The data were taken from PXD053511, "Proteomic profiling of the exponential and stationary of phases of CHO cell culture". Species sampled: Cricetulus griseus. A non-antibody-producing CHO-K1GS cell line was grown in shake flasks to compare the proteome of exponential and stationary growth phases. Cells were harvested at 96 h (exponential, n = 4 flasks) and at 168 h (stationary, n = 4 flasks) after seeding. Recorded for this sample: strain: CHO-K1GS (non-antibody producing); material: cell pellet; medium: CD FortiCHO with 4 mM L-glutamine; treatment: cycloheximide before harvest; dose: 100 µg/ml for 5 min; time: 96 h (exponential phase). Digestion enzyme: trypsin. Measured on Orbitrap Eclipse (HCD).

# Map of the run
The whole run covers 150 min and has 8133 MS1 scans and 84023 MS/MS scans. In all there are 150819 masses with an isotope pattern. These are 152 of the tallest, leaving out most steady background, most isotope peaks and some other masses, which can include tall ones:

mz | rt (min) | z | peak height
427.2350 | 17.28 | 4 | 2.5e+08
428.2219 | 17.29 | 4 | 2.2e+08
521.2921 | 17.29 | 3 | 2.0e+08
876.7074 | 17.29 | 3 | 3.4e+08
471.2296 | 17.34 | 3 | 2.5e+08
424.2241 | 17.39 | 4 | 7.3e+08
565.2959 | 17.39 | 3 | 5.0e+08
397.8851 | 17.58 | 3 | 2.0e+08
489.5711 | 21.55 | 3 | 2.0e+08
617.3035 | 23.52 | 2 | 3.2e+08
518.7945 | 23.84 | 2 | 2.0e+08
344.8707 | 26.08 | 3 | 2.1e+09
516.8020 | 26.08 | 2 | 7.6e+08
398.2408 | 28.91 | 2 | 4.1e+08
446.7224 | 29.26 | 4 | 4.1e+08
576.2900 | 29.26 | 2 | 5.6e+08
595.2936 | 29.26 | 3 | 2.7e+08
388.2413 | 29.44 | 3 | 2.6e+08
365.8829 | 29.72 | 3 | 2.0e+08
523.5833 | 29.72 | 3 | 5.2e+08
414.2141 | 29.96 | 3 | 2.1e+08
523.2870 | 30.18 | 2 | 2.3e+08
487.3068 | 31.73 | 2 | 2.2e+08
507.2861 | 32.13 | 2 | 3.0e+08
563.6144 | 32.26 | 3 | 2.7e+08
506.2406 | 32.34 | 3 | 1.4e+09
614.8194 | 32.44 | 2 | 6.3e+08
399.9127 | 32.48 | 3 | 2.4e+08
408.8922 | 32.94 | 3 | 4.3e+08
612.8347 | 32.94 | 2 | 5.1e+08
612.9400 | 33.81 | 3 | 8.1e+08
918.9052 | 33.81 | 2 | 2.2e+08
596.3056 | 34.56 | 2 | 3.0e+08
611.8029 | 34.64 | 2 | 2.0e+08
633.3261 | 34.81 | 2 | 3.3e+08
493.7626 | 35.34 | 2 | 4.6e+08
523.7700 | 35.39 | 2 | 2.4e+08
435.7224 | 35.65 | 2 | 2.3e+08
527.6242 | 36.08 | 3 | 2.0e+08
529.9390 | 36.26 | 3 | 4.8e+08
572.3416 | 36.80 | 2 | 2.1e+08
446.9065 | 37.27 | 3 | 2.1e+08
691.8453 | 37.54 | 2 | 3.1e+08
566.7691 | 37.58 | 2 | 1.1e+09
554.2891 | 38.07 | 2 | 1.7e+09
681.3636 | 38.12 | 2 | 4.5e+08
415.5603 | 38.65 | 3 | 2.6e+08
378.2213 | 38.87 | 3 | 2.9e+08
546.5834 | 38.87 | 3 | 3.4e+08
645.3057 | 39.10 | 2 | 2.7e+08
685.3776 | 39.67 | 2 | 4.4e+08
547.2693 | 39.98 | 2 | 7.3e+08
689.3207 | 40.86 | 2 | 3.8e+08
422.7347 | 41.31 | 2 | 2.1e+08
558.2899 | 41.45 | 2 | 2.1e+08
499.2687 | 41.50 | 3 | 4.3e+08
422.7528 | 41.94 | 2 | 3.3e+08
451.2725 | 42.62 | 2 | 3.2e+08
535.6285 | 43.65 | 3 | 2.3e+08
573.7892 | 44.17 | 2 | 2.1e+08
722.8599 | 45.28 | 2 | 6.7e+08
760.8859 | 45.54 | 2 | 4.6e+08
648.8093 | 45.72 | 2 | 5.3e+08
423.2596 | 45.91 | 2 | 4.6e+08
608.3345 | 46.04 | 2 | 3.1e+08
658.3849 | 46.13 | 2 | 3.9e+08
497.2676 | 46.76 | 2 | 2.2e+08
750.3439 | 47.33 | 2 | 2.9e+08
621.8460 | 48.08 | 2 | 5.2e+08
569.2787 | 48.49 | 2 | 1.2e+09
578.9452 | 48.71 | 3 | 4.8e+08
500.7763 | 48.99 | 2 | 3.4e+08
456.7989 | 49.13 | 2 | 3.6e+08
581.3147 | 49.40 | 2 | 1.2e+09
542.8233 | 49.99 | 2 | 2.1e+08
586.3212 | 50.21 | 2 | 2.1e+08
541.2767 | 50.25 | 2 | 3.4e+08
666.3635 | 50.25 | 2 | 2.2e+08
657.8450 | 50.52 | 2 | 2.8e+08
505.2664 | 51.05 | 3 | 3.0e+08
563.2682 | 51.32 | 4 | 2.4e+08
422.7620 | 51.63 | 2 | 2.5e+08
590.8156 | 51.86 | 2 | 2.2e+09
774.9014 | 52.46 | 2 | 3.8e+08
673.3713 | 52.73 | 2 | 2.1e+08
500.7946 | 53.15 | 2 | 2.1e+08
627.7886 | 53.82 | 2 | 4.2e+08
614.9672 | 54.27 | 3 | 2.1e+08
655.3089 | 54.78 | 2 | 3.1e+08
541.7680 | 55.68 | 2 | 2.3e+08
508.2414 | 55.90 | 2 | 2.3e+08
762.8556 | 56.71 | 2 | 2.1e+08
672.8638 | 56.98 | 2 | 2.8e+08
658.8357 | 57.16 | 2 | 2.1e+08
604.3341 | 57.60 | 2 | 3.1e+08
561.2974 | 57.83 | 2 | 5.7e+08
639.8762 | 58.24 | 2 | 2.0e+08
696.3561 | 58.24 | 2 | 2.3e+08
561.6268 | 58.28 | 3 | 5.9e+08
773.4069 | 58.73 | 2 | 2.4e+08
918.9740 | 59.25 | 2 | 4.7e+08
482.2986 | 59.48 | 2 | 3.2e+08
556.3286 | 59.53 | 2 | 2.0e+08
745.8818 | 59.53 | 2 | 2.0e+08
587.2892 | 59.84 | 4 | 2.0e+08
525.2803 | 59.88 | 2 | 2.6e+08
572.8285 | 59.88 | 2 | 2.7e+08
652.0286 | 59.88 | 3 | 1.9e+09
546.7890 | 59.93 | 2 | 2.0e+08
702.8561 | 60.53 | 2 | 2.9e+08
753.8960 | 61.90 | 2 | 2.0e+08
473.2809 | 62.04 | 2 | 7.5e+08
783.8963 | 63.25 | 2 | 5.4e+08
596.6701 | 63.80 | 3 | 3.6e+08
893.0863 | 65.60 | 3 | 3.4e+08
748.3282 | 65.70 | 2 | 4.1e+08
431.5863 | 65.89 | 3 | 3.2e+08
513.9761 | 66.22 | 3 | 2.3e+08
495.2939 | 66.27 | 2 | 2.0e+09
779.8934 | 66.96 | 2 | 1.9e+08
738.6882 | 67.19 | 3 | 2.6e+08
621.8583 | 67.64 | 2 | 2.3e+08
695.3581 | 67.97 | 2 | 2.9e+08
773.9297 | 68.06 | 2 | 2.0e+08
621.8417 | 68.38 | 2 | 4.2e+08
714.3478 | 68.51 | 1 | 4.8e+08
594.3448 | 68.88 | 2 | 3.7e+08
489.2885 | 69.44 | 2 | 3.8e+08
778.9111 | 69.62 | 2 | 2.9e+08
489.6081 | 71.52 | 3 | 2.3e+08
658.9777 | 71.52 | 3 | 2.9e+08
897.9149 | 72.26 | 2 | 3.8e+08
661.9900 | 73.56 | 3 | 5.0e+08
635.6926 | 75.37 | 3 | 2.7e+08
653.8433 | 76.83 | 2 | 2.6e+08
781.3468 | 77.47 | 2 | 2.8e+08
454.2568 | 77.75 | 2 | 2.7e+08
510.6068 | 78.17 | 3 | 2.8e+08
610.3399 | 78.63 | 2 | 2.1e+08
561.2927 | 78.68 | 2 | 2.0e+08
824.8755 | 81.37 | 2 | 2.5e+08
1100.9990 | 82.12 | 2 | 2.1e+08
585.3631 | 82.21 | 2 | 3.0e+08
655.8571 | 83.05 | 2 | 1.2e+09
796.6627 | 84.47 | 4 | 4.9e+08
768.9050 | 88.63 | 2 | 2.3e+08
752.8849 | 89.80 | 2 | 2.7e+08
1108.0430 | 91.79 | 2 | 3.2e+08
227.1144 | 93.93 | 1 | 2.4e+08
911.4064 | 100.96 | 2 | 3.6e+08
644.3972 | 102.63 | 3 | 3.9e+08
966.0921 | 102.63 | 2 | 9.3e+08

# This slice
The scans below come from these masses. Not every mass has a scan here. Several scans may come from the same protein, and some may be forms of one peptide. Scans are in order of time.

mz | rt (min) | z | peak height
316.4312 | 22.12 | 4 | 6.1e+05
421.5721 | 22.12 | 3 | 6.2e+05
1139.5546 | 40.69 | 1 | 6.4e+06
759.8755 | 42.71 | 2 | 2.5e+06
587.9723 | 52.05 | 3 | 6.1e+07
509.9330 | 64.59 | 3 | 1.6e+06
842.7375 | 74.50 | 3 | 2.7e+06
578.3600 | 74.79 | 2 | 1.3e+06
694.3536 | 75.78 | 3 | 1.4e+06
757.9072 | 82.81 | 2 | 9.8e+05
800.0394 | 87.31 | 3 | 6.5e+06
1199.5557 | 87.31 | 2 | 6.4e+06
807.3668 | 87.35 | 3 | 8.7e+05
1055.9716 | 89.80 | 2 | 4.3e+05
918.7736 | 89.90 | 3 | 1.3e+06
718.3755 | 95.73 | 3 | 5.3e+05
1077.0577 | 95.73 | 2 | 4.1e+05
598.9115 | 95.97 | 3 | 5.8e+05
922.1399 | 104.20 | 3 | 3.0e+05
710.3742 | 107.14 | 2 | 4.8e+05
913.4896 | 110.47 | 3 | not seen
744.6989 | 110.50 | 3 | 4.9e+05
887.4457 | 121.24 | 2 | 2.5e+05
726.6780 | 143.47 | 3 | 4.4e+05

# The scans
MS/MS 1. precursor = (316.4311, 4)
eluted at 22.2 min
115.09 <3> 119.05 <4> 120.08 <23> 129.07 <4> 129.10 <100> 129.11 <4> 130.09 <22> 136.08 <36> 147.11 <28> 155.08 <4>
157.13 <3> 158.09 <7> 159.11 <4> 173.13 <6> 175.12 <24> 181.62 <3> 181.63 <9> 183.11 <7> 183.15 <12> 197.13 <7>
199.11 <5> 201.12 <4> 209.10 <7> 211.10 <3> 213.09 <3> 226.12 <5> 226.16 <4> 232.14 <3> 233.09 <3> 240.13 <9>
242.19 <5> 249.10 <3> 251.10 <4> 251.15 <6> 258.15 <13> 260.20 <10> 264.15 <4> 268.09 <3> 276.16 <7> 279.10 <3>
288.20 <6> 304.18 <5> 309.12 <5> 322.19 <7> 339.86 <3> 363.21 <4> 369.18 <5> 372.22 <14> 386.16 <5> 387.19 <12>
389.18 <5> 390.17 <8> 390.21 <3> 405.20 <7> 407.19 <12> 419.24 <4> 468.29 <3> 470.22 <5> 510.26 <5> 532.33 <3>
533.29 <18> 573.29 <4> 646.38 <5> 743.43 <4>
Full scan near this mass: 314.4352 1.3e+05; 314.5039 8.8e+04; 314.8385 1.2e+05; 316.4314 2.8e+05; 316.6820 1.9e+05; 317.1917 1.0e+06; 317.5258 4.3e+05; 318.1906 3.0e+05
Labelled peaks:
y1 147.11
y2 276.16
y3 405.20
y4 533.29
y5 646.38
y6 743.43
y6²⁺ 372.22
b2 242.19
y1-H2O 129.10
y1-NH3 130.09
y2-H2O 258.15
y3-H2O 387.19
y6-H2O²⁺ 363.21
KYD internal 407.19
Y immonium 136.08
Candidates:
- IKYDPIKEEK (secure, 99%)

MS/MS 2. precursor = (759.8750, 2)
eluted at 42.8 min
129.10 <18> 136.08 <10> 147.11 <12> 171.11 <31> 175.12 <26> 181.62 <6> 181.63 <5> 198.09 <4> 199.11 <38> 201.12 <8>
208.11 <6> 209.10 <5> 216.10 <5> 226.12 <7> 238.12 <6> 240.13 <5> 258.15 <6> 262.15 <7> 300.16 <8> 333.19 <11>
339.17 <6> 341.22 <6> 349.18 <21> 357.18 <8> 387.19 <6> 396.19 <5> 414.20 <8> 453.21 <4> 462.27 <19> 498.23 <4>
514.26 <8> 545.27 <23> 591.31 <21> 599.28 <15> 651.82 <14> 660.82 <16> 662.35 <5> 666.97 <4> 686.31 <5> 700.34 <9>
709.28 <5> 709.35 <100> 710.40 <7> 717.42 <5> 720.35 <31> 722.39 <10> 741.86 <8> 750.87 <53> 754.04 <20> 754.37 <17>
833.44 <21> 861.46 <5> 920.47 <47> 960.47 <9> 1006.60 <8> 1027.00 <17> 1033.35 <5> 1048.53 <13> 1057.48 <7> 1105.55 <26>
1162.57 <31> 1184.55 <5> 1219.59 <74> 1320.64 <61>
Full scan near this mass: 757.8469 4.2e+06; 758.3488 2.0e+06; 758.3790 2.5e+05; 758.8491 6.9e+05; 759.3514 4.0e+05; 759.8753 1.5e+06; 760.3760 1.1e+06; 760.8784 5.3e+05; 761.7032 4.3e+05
Labelled peaks:
y1 175.12
y2 262.15
y3 349.18
y4 462.27
y5 591.31
y6 720.35
y7 833.44
y8 920.47
y9 1048.53
y10 1105.55
y11 1162.57
y12 1219.59
y13 1320.64
y13²⁺ 660.82
y14²⁺ 709.35
b2 199.11
b3 300.16
b4 357.18
b5 414.20
b7 599.28
b8 686.31
b11 1057.48
y13-H2O²⁺ 651.82
y14-H2O²⁺ 700.34
b4-H2O 339.17
b5-H2O 396.19
b6-H2O 453.21
a2 171.11
precursor-H2O²⁺ 750.87
QS-H2O internal 198.09
SL internal 201.12
QS internal 216.10
PTGGGQ internal 498.23
Candidates:
- TPTGGGQSLEELSSR (secure, 99%)

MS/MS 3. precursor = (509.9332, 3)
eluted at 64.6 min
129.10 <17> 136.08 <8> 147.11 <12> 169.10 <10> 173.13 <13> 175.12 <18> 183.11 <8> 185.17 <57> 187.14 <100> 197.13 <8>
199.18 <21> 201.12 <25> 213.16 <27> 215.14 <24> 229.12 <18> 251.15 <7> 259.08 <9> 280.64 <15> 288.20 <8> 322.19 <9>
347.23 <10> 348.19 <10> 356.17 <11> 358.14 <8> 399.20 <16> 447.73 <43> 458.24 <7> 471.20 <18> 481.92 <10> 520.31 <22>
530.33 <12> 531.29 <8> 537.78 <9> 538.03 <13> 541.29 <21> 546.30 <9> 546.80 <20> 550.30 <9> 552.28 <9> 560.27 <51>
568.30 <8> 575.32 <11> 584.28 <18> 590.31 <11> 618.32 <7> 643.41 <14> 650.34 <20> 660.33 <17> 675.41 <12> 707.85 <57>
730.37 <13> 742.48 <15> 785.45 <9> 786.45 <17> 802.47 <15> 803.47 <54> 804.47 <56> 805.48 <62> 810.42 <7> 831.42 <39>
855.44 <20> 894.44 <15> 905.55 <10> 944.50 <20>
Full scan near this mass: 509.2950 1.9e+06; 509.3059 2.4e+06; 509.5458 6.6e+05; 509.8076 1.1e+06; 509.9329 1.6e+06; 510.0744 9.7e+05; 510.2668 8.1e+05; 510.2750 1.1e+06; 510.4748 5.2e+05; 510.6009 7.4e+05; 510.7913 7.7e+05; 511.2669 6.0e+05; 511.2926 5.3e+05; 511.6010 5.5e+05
Labelled peaks:
y1 147.11
y3 348.19
y5 560.27
y5²⁺ 280.64
y7 730.37
y8 831.42
y9 944.50
y10²⁺ 541.29
y12²⁺ 650.34
y13²⁺ 707.85
b2 229.12
b5 584.28
b8 855.44
y1-H2O 129.10
a2 201.12
AFH internal 356.17
DAFH internal 471.20
Candidates:
- IDAFHITGLPDNSK (secure, 99%)

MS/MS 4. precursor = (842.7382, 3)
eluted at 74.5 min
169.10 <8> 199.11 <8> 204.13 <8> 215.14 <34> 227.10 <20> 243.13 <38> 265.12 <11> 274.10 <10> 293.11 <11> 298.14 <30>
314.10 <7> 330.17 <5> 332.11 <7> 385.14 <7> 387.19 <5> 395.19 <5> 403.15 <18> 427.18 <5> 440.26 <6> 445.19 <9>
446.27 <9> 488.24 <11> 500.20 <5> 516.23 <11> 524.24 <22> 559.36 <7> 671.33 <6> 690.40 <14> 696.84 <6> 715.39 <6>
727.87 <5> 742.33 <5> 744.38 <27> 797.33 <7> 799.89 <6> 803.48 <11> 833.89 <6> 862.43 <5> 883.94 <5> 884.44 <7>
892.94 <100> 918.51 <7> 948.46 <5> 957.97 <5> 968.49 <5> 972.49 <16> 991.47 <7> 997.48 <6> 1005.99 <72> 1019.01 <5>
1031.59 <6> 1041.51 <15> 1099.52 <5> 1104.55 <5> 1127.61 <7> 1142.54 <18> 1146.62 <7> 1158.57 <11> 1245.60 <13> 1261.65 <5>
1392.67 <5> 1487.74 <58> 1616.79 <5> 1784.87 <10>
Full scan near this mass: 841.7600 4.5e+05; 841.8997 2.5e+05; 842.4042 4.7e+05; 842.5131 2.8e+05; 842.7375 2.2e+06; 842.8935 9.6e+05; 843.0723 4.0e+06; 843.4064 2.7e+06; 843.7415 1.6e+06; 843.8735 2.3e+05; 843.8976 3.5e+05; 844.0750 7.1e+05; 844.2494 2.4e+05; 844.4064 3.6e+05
Labelled peaks:
y4 446.27
y5 559.36
y6 690.40
y7 803.48
y8 918.51
y9 1031.59
y10 1146.62
y11 1261.65
y13 1487.74
y13²⁺ 744.38
y14 1616.79
y16 1784.87
y16²⁺ 892.94
y18²⁺ 1005.99
y19²⁺ 1041.51
y21²⁺ 1142.54
b2 243.13
b3 330.17
b4 445.19
b5 516.23
b7 742.33
y14-H2O²⁺ 799.89
y16-H2O²⁺ 883.94
y16-NH3²⁺ 884.44
y17-H2O²⁺ 948.46
y18-NH3²⁺ 997.48
b4-H2O 427.18
a2 215.14
a5 488.24
AP internal 169.10
PE-CO internal 199.11
PE internal 227.10
SDA internal 274.10
APE internal 298.14
ESD-H2O internal 314.10
ESD internal 332.11
APEP internal 395.19
ESDA internal 403.15
PEPAE internal 524.24
Candidates:
- IESDAPEPAEPEDDLDIMLGNKK (secure, 99%)
Probably co-isolated: EYFSWEGAFQHVGK, 2+, precursor 842.89. Ions: y2 204.13, b2 293.11, y4 440.26, y6 715.39, y9 972.49, y10 1158.57, y11 1245.60, y12 1392.67

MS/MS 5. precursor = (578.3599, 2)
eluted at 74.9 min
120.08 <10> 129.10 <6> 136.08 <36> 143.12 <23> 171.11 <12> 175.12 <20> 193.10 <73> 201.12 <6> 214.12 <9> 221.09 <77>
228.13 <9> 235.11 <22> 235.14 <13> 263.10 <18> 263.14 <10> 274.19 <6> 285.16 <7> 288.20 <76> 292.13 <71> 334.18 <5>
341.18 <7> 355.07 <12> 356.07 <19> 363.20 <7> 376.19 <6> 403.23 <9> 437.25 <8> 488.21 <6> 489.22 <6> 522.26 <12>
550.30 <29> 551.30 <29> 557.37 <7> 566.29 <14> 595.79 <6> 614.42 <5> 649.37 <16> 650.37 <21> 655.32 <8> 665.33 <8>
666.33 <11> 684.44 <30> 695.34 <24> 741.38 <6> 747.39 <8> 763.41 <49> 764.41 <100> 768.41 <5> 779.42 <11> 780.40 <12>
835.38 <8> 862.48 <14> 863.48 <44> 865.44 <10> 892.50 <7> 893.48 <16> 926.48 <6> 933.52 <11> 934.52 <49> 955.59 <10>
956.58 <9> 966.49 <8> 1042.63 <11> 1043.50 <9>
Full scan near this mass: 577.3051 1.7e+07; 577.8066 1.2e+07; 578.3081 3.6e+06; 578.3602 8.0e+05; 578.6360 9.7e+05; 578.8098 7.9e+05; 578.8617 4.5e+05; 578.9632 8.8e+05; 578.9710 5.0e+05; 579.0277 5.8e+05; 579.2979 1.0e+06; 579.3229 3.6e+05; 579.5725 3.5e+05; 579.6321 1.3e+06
Labelled peaks:
y1 175.12
y2 288.20
y6 684.44
y9 955.59
y10 1042.63
b2 201.12
b4-H2O 341.18
Candidates:
- ISGTLPLVSLR (probable, 90%)
Probably co-isolated: GYAVNVFDIR, 2+, precursor 577.31. Ions: b2 221.09, b3 292.13, y3 403.23, y4 550.30, y5 649.37, y6 763.41, y7 862.48, y8 933.52

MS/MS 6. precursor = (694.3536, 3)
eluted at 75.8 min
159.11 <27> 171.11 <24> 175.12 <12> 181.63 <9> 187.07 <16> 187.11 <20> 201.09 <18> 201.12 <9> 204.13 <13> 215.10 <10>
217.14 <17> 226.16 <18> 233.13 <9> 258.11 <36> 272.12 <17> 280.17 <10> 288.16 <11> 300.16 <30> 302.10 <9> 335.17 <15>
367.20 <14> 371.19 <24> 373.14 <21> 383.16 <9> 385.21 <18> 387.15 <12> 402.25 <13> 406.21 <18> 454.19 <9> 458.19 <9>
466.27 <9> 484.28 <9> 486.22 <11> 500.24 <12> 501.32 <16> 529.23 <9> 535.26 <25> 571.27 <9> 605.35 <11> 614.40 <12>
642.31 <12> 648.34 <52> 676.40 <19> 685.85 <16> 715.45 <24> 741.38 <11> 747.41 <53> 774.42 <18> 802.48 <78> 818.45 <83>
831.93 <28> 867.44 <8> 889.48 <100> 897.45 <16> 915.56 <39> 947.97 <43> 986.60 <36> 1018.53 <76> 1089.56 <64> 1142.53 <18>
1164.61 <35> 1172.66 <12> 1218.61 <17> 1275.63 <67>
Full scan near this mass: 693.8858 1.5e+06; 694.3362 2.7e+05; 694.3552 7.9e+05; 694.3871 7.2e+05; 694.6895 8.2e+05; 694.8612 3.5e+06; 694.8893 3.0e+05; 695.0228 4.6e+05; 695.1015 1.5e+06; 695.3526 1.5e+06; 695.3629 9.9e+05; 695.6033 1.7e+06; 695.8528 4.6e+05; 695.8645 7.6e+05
Labelled peaks:
y1 175.12
y5 605.35
y10 1164.61
y14²⁺ 774.42
y15²⁺ 831.93
y16²⁺ 897.45
y17²⁺ 947.97
b2 187.11
b3 288.16
a2 159.11
Candidates:
- SVTMDSAPKPFTDVSIVMR (probable, 90%)
Probably co-isolated: IGEAEAAVIEAMGK, 2+, precursor 694.86. Ions: b2 171.11, y2 204.13, b3 300.16, y3 335.17, b4 371.19, y4 406.21, b5 500.24, y5 535.26, b6 571.27, b7 642.31, y6 648.34, b8 741.38, y7 747.41, y8 818.45, y9 889.48, y10 1018.53, y11 1089.56, y12 1218.61, y13 1275.63

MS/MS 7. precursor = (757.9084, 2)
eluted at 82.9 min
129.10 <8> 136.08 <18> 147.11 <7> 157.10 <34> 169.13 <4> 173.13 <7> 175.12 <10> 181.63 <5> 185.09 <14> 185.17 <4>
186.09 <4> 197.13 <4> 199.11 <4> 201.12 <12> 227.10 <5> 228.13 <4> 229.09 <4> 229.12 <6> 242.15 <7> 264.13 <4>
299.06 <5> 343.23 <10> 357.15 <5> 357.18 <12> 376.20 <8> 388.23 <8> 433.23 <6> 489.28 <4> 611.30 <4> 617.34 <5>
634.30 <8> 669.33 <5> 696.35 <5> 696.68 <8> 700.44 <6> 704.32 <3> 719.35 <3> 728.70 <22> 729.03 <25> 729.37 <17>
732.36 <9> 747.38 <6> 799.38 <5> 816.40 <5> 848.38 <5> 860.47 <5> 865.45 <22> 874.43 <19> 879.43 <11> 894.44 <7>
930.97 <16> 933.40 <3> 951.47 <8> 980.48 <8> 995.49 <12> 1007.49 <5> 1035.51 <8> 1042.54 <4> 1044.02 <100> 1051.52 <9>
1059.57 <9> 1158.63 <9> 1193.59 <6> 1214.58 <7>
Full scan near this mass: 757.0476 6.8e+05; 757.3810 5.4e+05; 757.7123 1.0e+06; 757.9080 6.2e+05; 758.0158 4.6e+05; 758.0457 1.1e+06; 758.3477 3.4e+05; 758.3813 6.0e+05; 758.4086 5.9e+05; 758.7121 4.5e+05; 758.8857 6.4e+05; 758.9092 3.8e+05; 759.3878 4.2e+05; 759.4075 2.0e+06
Labelled peaks:
y1 147.11
y3 343.23
y6 700.44
y7 860.47
y9 1059.57
y10 1158.63
b2 229.12
b3 357.18
y1-H2O 129.10
y9-NH3 1042.54
a2 201.12
Candidates:
- DLQVQAC(cam)PFLPVK (probable, 90%)

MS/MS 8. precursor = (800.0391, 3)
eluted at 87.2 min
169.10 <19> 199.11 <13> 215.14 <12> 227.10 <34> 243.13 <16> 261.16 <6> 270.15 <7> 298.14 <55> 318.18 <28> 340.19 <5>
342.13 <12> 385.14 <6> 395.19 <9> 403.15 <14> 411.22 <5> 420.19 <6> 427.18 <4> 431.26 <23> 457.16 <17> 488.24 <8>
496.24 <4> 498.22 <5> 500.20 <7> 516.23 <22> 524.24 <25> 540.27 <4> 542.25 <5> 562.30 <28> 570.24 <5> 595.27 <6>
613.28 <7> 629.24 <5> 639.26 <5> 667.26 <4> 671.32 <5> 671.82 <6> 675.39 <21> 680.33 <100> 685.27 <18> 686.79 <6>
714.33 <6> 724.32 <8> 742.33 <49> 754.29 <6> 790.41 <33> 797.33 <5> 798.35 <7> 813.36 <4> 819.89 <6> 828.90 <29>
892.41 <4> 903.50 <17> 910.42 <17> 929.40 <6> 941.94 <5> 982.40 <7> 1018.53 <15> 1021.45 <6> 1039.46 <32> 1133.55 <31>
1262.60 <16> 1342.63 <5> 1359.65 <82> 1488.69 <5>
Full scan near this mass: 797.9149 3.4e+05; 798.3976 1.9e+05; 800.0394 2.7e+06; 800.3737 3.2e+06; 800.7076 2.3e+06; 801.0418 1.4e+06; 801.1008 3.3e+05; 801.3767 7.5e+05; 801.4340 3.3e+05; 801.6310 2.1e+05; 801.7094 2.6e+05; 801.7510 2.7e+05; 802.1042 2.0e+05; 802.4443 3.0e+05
Compared with scan 4, the neutral mass is about 128.10 Da lighter. Shared peaks include that scan's b2, b5 and b7. Shifted by that mass: scan 4's y4 to 318.18 (y3 here), y5 to 431.26 (y4 here), y6 to 562.30 (y5 here), y7 to 675.39 (y6 here), y8 to 790.41 (y7 here).
Labelled peaks:
y2 261.16
y3 318.18
y4 431.26
y5 562.30
y6 675.39
y7 790.41
y8 903.50
y9 1018.53
y10 1133.55
y11 1262.60
y12 1359.65
y12²⁺ 680.33
y13 1488.69
y15²⁺ 828.90
y17²⁺ 941.94
b2 243.13
b5 516.23
b6 613.28
b7 742.33
b9 910.42
b10 1039.46
y12-NH3 1342.63
y12-H2O²⁺ 671.32
y15-H2O²⁺ 819.89
b4-H2O 427.18
b5-H2O 498.22
b6-H2O 595.27
b7-H2O 724.32
b9-H2O 892.41
b10-H2O 1021.45
a2 215.14
a5 488.24
a7 714.33
AP internal 169.10
PE-CO internal 199.11
PE internal 227.10
APE internal 298.14
PED internal 342.13
APEP internal 395.19
ESDA internal 403.15
PEDD internal 457.16
PEPAE internal 524.24
PEDDL internal 570.24
PAEPED internal 639.26
PEDDLD internal 685.27
y12-H2O²⁺+i 671.82
Candidates:
- IESDAPEPAEPEDDLDIMLGNK (secure, 99%)

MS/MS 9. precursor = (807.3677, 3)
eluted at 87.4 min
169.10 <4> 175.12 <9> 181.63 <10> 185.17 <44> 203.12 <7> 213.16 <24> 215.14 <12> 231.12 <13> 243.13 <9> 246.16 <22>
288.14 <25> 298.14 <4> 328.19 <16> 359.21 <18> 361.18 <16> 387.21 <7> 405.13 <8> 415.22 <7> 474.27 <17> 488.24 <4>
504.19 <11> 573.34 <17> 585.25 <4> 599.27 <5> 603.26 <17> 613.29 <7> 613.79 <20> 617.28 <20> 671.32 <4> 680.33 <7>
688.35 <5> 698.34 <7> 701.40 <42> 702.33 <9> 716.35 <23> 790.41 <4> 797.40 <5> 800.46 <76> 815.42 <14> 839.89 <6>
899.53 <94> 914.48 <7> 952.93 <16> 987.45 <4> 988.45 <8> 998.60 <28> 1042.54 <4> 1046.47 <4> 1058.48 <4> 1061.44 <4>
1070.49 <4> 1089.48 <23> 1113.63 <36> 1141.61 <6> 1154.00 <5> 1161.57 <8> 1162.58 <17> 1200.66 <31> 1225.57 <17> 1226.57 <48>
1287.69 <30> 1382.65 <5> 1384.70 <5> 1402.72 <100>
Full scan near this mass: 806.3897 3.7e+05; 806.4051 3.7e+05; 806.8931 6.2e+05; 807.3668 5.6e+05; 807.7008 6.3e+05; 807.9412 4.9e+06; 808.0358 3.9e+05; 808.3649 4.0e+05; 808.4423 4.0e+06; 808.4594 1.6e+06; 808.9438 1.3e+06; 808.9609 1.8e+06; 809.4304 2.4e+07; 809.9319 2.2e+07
Labelled peaks:
y7 790.41
y12²⁺ 680.33
y15²⁺ 839.89
y17²⁺ 952.93
y18²⁺ 988.45
y20²⁺ 1089.48
y21²⁺ 1154.00
b2 243.13
b6 613.29
b10 1061.44
y12-H2O²⁺ 671.32
a2 215.14
Candidates:
- IESDAPEPAEPEDDLDIMLGNK plus a sodium ion in place of a proton (+21.982 Da), site not determined (uncertain, 40%)

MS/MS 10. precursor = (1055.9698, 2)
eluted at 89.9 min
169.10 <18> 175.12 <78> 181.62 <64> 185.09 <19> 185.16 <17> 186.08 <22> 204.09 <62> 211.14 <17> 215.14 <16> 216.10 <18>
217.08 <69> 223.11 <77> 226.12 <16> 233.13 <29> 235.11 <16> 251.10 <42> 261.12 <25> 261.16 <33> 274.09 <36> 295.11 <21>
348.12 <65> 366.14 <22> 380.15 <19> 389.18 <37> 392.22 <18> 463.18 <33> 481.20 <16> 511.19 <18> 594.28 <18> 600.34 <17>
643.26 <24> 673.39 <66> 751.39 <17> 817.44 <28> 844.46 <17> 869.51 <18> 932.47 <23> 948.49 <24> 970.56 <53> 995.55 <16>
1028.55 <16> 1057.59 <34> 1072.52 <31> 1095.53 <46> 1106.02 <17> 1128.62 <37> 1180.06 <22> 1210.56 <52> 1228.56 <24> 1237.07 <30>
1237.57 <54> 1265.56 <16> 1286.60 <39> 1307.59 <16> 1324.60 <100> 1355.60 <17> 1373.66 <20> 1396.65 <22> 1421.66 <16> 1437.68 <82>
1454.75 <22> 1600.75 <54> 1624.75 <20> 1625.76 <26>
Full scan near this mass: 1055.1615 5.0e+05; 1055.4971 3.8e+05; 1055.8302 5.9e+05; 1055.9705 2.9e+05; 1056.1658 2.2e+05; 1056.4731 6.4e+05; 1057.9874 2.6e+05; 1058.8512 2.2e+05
Labelled peaks:
y1 175.12
y7 817.44
y8 932.47
y9 1095.53
y10 1210.56
y11 1324.60
y12 1437.68
y13 1600.75
b2 217.08
b3 348.12
b4 511.19
Candidates:
- SEMYYLNDYDESLEALR (secure, 99%)

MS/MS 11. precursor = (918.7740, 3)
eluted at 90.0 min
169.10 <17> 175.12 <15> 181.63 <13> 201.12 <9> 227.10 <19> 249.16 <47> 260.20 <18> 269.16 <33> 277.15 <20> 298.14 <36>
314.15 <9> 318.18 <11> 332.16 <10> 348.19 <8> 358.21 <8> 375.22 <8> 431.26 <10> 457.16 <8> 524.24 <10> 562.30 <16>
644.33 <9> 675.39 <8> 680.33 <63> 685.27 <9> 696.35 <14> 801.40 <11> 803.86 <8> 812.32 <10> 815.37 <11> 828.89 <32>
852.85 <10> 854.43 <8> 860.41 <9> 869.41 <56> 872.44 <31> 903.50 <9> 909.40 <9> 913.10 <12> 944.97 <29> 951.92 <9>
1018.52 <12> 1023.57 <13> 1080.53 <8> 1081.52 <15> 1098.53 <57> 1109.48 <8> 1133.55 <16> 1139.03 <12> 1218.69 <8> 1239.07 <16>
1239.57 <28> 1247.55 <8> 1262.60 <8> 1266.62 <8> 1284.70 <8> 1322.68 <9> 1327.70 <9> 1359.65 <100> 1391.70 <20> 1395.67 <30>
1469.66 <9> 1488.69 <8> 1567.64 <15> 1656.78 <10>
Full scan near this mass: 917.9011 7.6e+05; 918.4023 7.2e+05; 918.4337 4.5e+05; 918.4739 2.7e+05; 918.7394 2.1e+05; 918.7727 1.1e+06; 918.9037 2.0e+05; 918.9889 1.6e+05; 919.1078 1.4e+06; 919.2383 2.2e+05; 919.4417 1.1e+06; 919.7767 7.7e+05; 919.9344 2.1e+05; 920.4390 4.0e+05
Relative to scan 8, the neutral mass is about 356.20 Da heavier. Shared peaks include scan 8's y8, y9, y10, y11, y12, y12²⁺, y13 and y15²⁺. Shifted by that mass: scan 8's b5 to 872.44 (b8 here), b7 to 1098.53 (b10 here), b9 to 1266.62 (b12 here), b10 to 1395.67 (b13 here).
Labelled peaks:
y3 318.18
y4 431.26
y5 562.30
y6 675.39
y8 903.50
y9 1018.52
y10 1133.55
y11 1262.60
y12 1359.65
y12²⁺ 680.33
y13 1488.69
y15 1656.78
y15²⁺ 828.89
b7 801.40
b8 872.44
b10 1098.53
b12 1266.62
b13 1395.67
b8-H2O 854.43
b10-H2O 1080.53
b23-NH3²⁺ 1239.07
a2 201.12
precursor-NH3³⁺ 913.10
AP internal 169.10
PE internal 227.10
APE internal 298.14
PEDD internal 457.16
PEPAE internal 524.24
PEDDLD internal 685.27
b23-NH3²⁺+i 1239.57
Candidates:
- DLKIESDAPEPAEPEDDLDIMLGNK (secure, 99%)

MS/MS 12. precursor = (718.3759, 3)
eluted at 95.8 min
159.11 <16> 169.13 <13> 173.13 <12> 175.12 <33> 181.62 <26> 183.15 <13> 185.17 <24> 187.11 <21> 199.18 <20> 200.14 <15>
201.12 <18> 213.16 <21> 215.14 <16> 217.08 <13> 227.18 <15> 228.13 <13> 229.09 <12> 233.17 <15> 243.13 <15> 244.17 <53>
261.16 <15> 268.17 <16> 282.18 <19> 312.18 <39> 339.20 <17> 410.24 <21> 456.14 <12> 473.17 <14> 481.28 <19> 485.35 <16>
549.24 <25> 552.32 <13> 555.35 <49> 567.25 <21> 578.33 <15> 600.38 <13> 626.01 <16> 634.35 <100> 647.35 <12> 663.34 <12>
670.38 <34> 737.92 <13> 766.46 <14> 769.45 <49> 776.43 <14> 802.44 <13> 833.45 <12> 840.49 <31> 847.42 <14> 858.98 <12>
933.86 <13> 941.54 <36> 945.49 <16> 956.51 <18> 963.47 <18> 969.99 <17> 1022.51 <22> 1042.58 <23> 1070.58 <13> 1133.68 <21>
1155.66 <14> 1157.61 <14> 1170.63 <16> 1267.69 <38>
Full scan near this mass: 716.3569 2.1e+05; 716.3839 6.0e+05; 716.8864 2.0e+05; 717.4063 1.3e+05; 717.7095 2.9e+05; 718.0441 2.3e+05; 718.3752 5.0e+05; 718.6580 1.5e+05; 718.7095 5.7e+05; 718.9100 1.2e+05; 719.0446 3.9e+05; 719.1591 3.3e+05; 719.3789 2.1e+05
Labelled peaks:
y2 244.17
y5 555.35
y6 670.38
y7 769.45
y8 840.49
y9 941.54
y10 1070.58
y11 1157.61
b2 187.11
b6 663.34
b7 776.43
b8 833.45
b3-H2O 282.18
a2 159.11
Candidates:
- VSLYEAIGYSETAVDPTLPK (secure, 99%)

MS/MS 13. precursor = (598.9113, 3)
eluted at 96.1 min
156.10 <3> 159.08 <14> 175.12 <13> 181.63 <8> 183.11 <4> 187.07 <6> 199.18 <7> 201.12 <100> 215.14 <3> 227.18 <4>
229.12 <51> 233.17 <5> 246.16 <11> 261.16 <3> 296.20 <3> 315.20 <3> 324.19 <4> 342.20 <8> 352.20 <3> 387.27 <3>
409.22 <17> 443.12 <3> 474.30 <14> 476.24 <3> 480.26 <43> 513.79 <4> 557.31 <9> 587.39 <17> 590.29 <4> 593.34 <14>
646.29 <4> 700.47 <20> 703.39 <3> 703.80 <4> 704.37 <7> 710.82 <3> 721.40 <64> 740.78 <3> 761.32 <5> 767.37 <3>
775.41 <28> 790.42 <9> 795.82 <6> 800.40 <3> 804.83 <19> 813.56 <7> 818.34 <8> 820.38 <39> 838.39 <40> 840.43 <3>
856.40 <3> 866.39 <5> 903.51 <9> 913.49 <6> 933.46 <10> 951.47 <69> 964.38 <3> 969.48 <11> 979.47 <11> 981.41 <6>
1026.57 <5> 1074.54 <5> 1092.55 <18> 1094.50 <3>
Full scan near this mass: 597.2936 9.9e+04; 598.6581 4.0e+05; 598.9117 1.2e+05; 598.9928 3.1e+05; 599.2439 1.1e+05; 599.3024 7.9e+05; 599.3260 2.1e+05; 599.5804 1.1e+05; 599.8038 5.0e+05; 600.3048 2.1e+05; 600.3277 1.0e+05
Labelled peaks: -
Candidates: none found

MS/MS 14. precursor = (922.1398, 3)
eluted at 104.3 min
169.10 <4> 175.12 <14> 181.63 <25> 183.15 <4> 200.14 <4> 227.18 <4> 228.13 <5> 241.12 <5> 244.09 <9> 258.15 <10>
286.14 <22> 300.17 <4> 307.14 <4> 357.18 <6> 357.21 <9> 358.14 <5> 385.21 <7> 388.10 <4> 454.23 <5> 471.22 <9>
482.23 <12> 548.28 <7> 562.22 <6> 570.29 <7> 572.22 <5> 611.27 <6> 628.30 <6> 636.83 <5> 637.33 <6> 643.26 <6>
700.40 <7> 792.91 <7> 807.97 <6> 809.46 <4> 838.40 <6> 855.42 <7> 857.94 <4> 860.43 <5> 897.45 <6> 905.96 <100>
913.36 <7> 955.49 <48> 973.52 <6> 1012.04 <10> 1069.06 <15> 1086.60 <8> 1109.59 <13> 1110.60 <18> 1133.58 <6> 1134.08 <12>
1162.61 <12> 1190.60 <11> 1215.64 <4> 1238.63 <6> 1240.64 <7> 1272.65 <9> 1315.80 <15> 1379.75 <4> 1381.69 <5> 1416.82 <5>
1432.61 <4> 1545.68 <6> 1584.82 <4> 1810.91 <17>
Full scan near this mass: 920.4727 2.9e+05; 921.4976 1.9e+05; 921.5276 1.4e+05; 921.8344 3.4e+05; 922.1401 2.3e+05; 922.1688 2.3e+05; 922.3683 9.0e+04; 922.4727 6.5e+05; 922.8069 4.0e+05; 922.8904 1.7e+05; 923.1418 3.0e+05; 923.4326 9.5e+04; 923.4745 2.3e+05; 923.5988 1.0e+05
Labelled peaks:
y7 700.40
y14 1584.82
y14²⁺ 792.91
y16 1810.91
y16²⁺ 905.96
y17²⁺ 955.49
y18²⁺ 1012.04
y19²⁺ 1069.06
y20²⁺ 1133.58
y21²⁺ 1190.60
b3 286.14
b4 385.21
b6 628.30
b8 855.42
y2-H2O 200.14
y16-NH3²⁺ 897.45
b5-NH3 482.23
b6-NH3 611.27
b8-NH3 838.40
a3 258.15
a4 357.21
NI internal 228.13
NE internal 244.09
ENI internal 357.18
NEN internal 358.14
NENI internal 471.22
PEGYD internal 562.22
y20²⁺+i 1134.08
Candidates:
- N(deam)GIVNENIVPEGYDFVFRPISANAK (probable, 85%)

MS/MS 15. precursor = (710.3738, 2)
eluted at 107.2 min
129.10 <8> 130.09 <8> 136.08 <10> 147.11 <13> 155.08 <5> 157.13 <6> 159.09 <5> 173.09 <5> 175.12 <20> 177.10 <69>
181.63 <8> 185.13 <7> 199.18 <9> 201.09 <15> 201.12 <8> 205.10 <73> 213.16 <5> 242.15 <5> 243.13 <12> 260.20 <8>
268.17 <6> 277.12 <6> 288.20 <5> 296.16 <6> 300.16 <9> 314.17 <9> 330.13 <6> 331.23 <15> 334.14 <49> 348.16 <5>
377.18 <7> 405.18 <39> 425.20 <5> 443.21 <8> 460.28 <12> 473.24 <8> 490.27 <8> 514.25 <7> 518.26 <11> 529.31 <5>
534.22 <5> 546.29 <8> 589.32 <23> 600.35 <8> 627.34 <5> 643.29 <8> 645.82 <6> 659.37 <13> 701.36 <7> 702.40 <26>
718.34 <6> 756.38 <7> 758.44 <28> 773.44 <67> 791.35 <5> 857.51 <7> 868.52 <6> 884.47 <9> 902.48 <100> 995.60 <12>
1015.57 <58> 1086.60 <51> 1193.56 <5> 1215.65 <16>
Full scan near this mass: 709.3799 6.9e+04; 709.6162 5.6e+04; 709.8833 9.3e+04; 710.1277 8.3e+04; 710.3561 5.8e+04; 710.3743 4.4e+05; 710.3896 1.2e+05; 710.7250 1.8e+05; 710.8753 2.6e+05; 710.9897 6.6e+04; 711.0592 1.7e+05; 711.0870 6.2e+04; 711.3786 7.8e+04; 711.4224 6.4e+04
Labelled peaks:
y1 147.11
y2 260.20
y3 331.23
y4 460.28
y5 589.32
y6 702.40
y7 773.44
y8 902.48
y9 1015.57
y10 1086.60
y11 1215.65
b2 205.10
b3 334.14
b4 405.18
b5 518.26
b7 718.34
y1-H2O 129.10
y1-NH3 130.09
y8-H2O 884.47
a2 177.10
a4 377.18
a5 490.27
AL-CO internal 157.13
EA-CO internal 173.09
AL internal 185.13
EA internal 201.09
LE internal 243.13
FE internal 277.12
EAL-H2O internal 296.16
EAL internal 314.17
EEA internal 330.13
FEA internal 348.16
EALE internal 443.21
Candidates:
- GFEALEALEEAIK (secure, 99%)
Probably co-isolated: LGELVLGPYDNTVVLEELR, 3+, precursor 710.39. Ions: y1 175.12, y2 288.20, b3 300.16, y4 546.29, y5 659.37, y6 758.44, y7 857.51

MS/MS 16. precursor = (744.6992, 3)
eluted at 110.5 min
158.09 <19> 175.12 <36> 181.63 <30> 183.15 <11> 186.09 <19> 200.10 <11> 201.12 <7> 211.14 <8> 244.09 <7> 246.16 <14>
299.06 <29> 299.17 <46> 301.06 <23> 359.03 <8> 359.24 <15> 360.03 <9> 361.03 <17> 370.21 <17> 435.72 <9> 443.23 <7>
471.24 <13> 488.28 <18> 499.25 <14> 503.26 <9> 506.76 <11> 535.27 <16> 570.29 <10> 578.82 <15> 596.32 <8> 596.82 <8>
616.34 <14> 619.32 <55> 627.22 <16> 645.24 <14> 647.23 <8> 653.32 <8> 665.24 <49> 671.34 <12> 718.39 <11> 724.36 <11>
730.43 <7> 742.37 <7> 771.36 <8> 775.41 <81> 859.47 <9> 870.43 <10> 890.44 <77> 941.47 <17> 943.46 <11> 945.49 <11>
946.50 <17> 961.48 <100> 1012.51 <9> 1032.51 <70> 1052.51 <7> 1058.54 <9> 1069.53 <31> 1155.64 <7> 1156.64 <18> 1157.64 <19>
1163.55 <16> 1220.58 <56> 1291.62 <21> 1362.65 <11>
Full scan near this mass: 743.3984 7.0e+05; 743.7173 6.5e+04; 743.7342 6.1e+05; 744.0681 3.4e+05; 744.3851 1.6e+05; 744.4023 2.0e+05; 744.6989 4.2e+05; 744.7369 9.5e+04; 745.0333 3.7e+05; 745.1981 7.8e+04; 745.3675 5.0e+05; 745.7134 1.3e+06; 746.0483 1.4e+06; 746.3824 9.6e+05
Labelled peaks:
y1 175.12
y2 246.16
y3 359.24
y4 488.28
y5 619.32
y6 718.39
y7 775.41
y8 890.44
y9 961.48
y10 1032.51
y11 1163.55
y12 1220.58
y13 1291.62
y14 1362.65
b2 186.09
b3 299.17
b4 370.21
b5 499.25
b6 570.29
b7 671.34
b8 742.37
b9 870.43
b10 941.47
b11 1012.51
b12 1069.53
y9-H2O 943.46
b7-H2O 653.32
b8-H2O 724.36
b12-NH3 1052.51
a2 158.09
AQ internal 200.10
Candidates:
- NALAEATAQAAGMAADGVMELAR (secure, 99%)
Probably co-isolated: GEGTGTLGSISLPLSELLQAER, 3+, precursor 743.40. Ions: b3 244.09, y4 503.26, y5 616.34, y8 945.49, y10 1155.64

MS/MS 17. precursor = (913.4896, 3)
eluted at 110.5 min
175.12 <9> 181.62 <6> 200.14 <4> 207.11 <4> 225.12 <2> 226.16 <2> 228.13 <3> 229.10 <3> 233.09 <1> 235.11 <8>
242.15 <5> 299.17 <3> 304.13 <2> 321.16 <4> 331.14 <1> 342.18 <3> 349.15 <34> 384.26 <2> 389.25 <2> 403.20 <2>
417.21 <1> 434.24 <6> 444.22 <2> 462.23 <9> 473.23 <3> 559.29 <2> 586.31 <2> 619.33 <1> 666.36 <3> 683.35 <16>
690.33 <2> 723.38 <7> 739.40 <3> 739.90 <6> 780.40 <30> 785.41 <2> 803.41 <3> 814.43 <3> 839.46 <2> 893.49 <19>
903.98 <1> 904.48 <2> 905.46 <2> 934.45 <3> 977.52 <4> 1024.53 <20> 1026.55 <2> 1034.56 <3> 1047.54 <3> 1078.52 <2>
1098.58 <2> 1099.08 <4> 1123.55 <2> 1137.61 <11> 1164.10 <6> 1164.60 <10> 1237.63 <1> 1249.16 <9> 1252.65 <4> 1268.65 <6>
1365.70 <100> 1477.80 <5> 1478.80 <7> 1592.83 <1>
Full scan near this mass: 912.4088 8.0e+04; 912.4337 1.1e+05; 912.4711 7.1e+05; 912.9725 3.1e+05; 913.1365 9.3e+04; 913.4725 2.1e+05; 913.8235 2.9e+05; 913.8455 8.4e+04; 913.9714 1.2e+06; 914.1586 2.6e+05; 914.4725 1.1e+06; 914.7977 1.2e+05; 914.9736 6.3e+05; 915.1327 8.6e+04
Labelled peaks:
y1 175.12
y10 1026.55
y12 1252.65
y14 1477.80
y14²⁺ 739.40
y16²⁺ 839.46
y17²⁺ 903.98
y18²⁺ 977.52
y20²⁺ 1098.58
y21²⁺ 1164.10
y23²⁺ 1249.16
b2 242.15
b3 299.17
b2-NH3 225.12
y17²⁺+i 904.48
y20²⁺+i 1099.08
y21²⁺+i 1164.60
y14+i 1478.80
Candidates:
- LQGIMELFESIPKPEPITDVSAPAR (secure, 99%)
Probably co-isolated: SFNLPMLMLGGGGYTIR, 2+, precursor 913.97. Ions: b2 235.11, b3 349.15, y3 389.25, b4 462.23, b5 559.29, y6 666.36, b6 690.33, y7 723.38, y8 780.40, b7 803.41, y9 893.49, b8 934.45, y10 1024.53, b9 1047.54, y11 1137.61, y12 1268.65, y13 1365.70, y15 1592.83

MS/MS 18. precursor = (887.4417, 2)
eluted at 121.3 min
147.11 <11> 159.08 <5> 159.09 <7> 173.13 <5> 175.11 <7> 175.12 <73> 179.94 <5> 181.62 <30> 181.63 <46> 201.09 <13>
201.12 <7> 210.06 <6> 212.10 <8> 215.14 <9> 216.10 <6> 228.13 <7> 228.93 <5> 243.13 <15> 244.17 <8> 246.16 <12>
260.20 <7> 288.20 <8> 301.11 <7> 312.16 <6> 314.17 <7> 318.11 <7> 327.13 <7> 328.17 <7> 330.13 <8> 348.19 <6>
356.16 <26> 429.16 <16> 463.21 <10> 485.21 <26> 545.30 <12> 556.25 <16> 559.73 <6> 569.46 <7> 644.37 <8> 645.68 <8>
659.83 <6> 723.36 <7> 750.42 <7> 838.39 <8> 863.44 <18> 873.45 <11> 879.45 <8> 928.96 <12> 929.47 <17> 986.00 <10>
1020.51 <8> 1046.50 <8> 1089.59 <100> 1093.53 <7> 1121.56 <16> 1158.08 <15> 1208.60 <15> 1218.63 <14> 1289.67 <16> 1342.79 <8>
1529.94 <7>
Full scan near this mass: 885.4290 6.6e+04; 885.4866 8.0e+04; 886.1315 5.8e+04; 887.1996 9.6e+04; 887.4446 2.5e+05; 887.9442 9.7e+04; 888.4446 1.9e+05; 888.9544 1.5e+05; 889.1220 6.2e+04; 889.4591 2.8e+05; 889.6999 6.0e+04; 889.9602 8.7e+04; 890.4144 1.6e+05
Labelled peaks:
y1 175.12
y2 246.16
y6 750.42
y9 1089.59
y9²⁺ 545.30
y10 1218.63
y11 1289.67
b3 356.16
b4 485.21
b5 556.25
a3 328.17
IEA internal 314.17
EAE internal 330.13
Candidates:
- C(pyrocam)VIEAEPLEIIYDAR (favoured, 70%)

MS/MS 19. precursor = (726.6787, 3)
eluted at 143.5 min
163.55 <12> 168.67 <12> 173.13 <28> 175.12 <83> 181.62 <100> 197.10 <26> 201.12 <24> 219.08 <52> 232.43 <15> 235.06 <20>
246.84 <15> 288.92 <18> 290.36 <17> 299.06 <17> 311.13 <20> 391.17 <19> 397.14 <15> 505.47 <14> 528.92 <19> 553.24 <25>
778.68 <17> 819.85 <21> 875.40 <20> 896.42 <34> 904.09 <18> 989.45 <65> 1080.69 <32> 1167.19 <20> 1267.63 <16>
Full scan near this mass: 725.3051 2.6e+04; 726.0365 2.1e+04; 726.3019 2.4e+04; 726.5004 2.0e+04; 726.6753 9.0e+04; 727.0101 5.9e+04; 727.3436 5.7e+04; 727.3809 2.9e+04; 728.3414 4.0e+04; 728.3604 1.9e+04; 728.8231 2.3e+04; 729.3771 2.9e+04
Labelled peaks: -
Candidates: no peptide assigned

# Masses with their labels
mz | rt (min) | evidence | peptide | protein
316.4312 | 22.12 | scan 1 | IKYDPIKEEK | Vps13a
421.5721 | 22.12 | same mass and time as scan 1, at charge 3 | IKYDPIKEEK | Vps13a
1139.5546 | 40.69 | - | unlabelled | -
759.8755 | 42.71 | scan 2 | TPTGGGQSLEELSSR | Parp3
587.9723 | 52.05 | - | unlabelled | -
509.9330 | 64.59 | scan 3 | IDAFHITGLPDNSK | Vps13a
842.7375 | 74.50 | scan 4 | IESDAPEPAEPEDDLDIMLGNKK | Eif2s2
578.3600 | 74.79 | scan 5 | ISGTLPLVSLR | Vps13a
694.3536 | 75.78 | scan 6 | SVTMDSAPKPFTDVSIVMR | Vps13a
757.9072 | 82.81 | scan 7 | DLQVQAC(cam)PFLPVK | Vps13a
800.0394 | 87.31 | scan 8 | IESDAPEPAEPEDDLDIMLGNK | Eif2s2
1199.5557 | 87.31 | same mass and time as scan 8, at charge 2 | IESDAPEPAEPEDDLDIMLGNK | Eif2s2
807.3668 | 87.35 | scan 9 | IESDAPEPAEPEDDLDIMLGNK with a sodium ion in place of a proton (+21.982 Da); the site is not settled (only a guess) | Eif2s2, if the peptide is right
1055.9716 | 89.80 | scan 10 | SEMYYLNDYDESLEALR | Vps13a
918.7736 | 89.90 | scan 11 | DLKIESDAPEPAEPEDDLDIMLGNK | Eif2s2
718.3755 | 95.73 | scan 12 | VSLYEAIGYSETAVDPTLPK | Vps13a
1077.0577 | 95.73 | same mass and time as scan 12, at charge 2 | VSLYEAIGYSETAVDPTLPK | Vps13a
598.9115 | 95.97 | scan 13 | unlabelled | -
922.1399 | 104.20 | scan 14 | N(deam)GIVNENIVPEGYDFVFRPISANAK | Vps13a
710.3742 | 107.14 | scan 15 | GFEALEALEEAIK | Parp3
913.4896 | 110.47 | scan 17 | LQGIMELFESIPKPEPITDVSAPAR | Vps13a
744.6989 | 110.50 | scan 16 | NALAEATAQAAGMAADGVMELAR | Vps13a
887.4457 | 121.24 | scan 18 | C(pyrocam)VIEAEPLEIIYDAR (uncertain) | Vps13a, if the peptide is right
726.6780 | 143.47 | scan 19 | unlabelled | -

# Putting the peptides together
- Scans 1, 3, 5, 6, 7, 10, 12, 14, 16 and 17: 10 peptides of Vacuolar protein sorting-associated protein 13A isoform X4 (Vps13a, A0A9J7FLN3). These scans cover residues 96-105, 220-261, 463-482, 536-549, 764-774, 780-804, 1174-1196, 1594-1606 and 2665-2683 of its 3166 residues. Scan 18 may belong here too.
- Scans 2 and 15: 2 peptides of Poly [ADP-ribose] polymerase (Parp3, G3H896). These scans cover residues 223-250 of its 527 residues.
- Scans 4, 8 and 11: 3 peptides of Eukaryotic translation initiation factor 2 subunit 2 (Eif2s2, G3HAN5). These scans cover residues 100-125 of its 333 residues. Scan 9 may belong here too.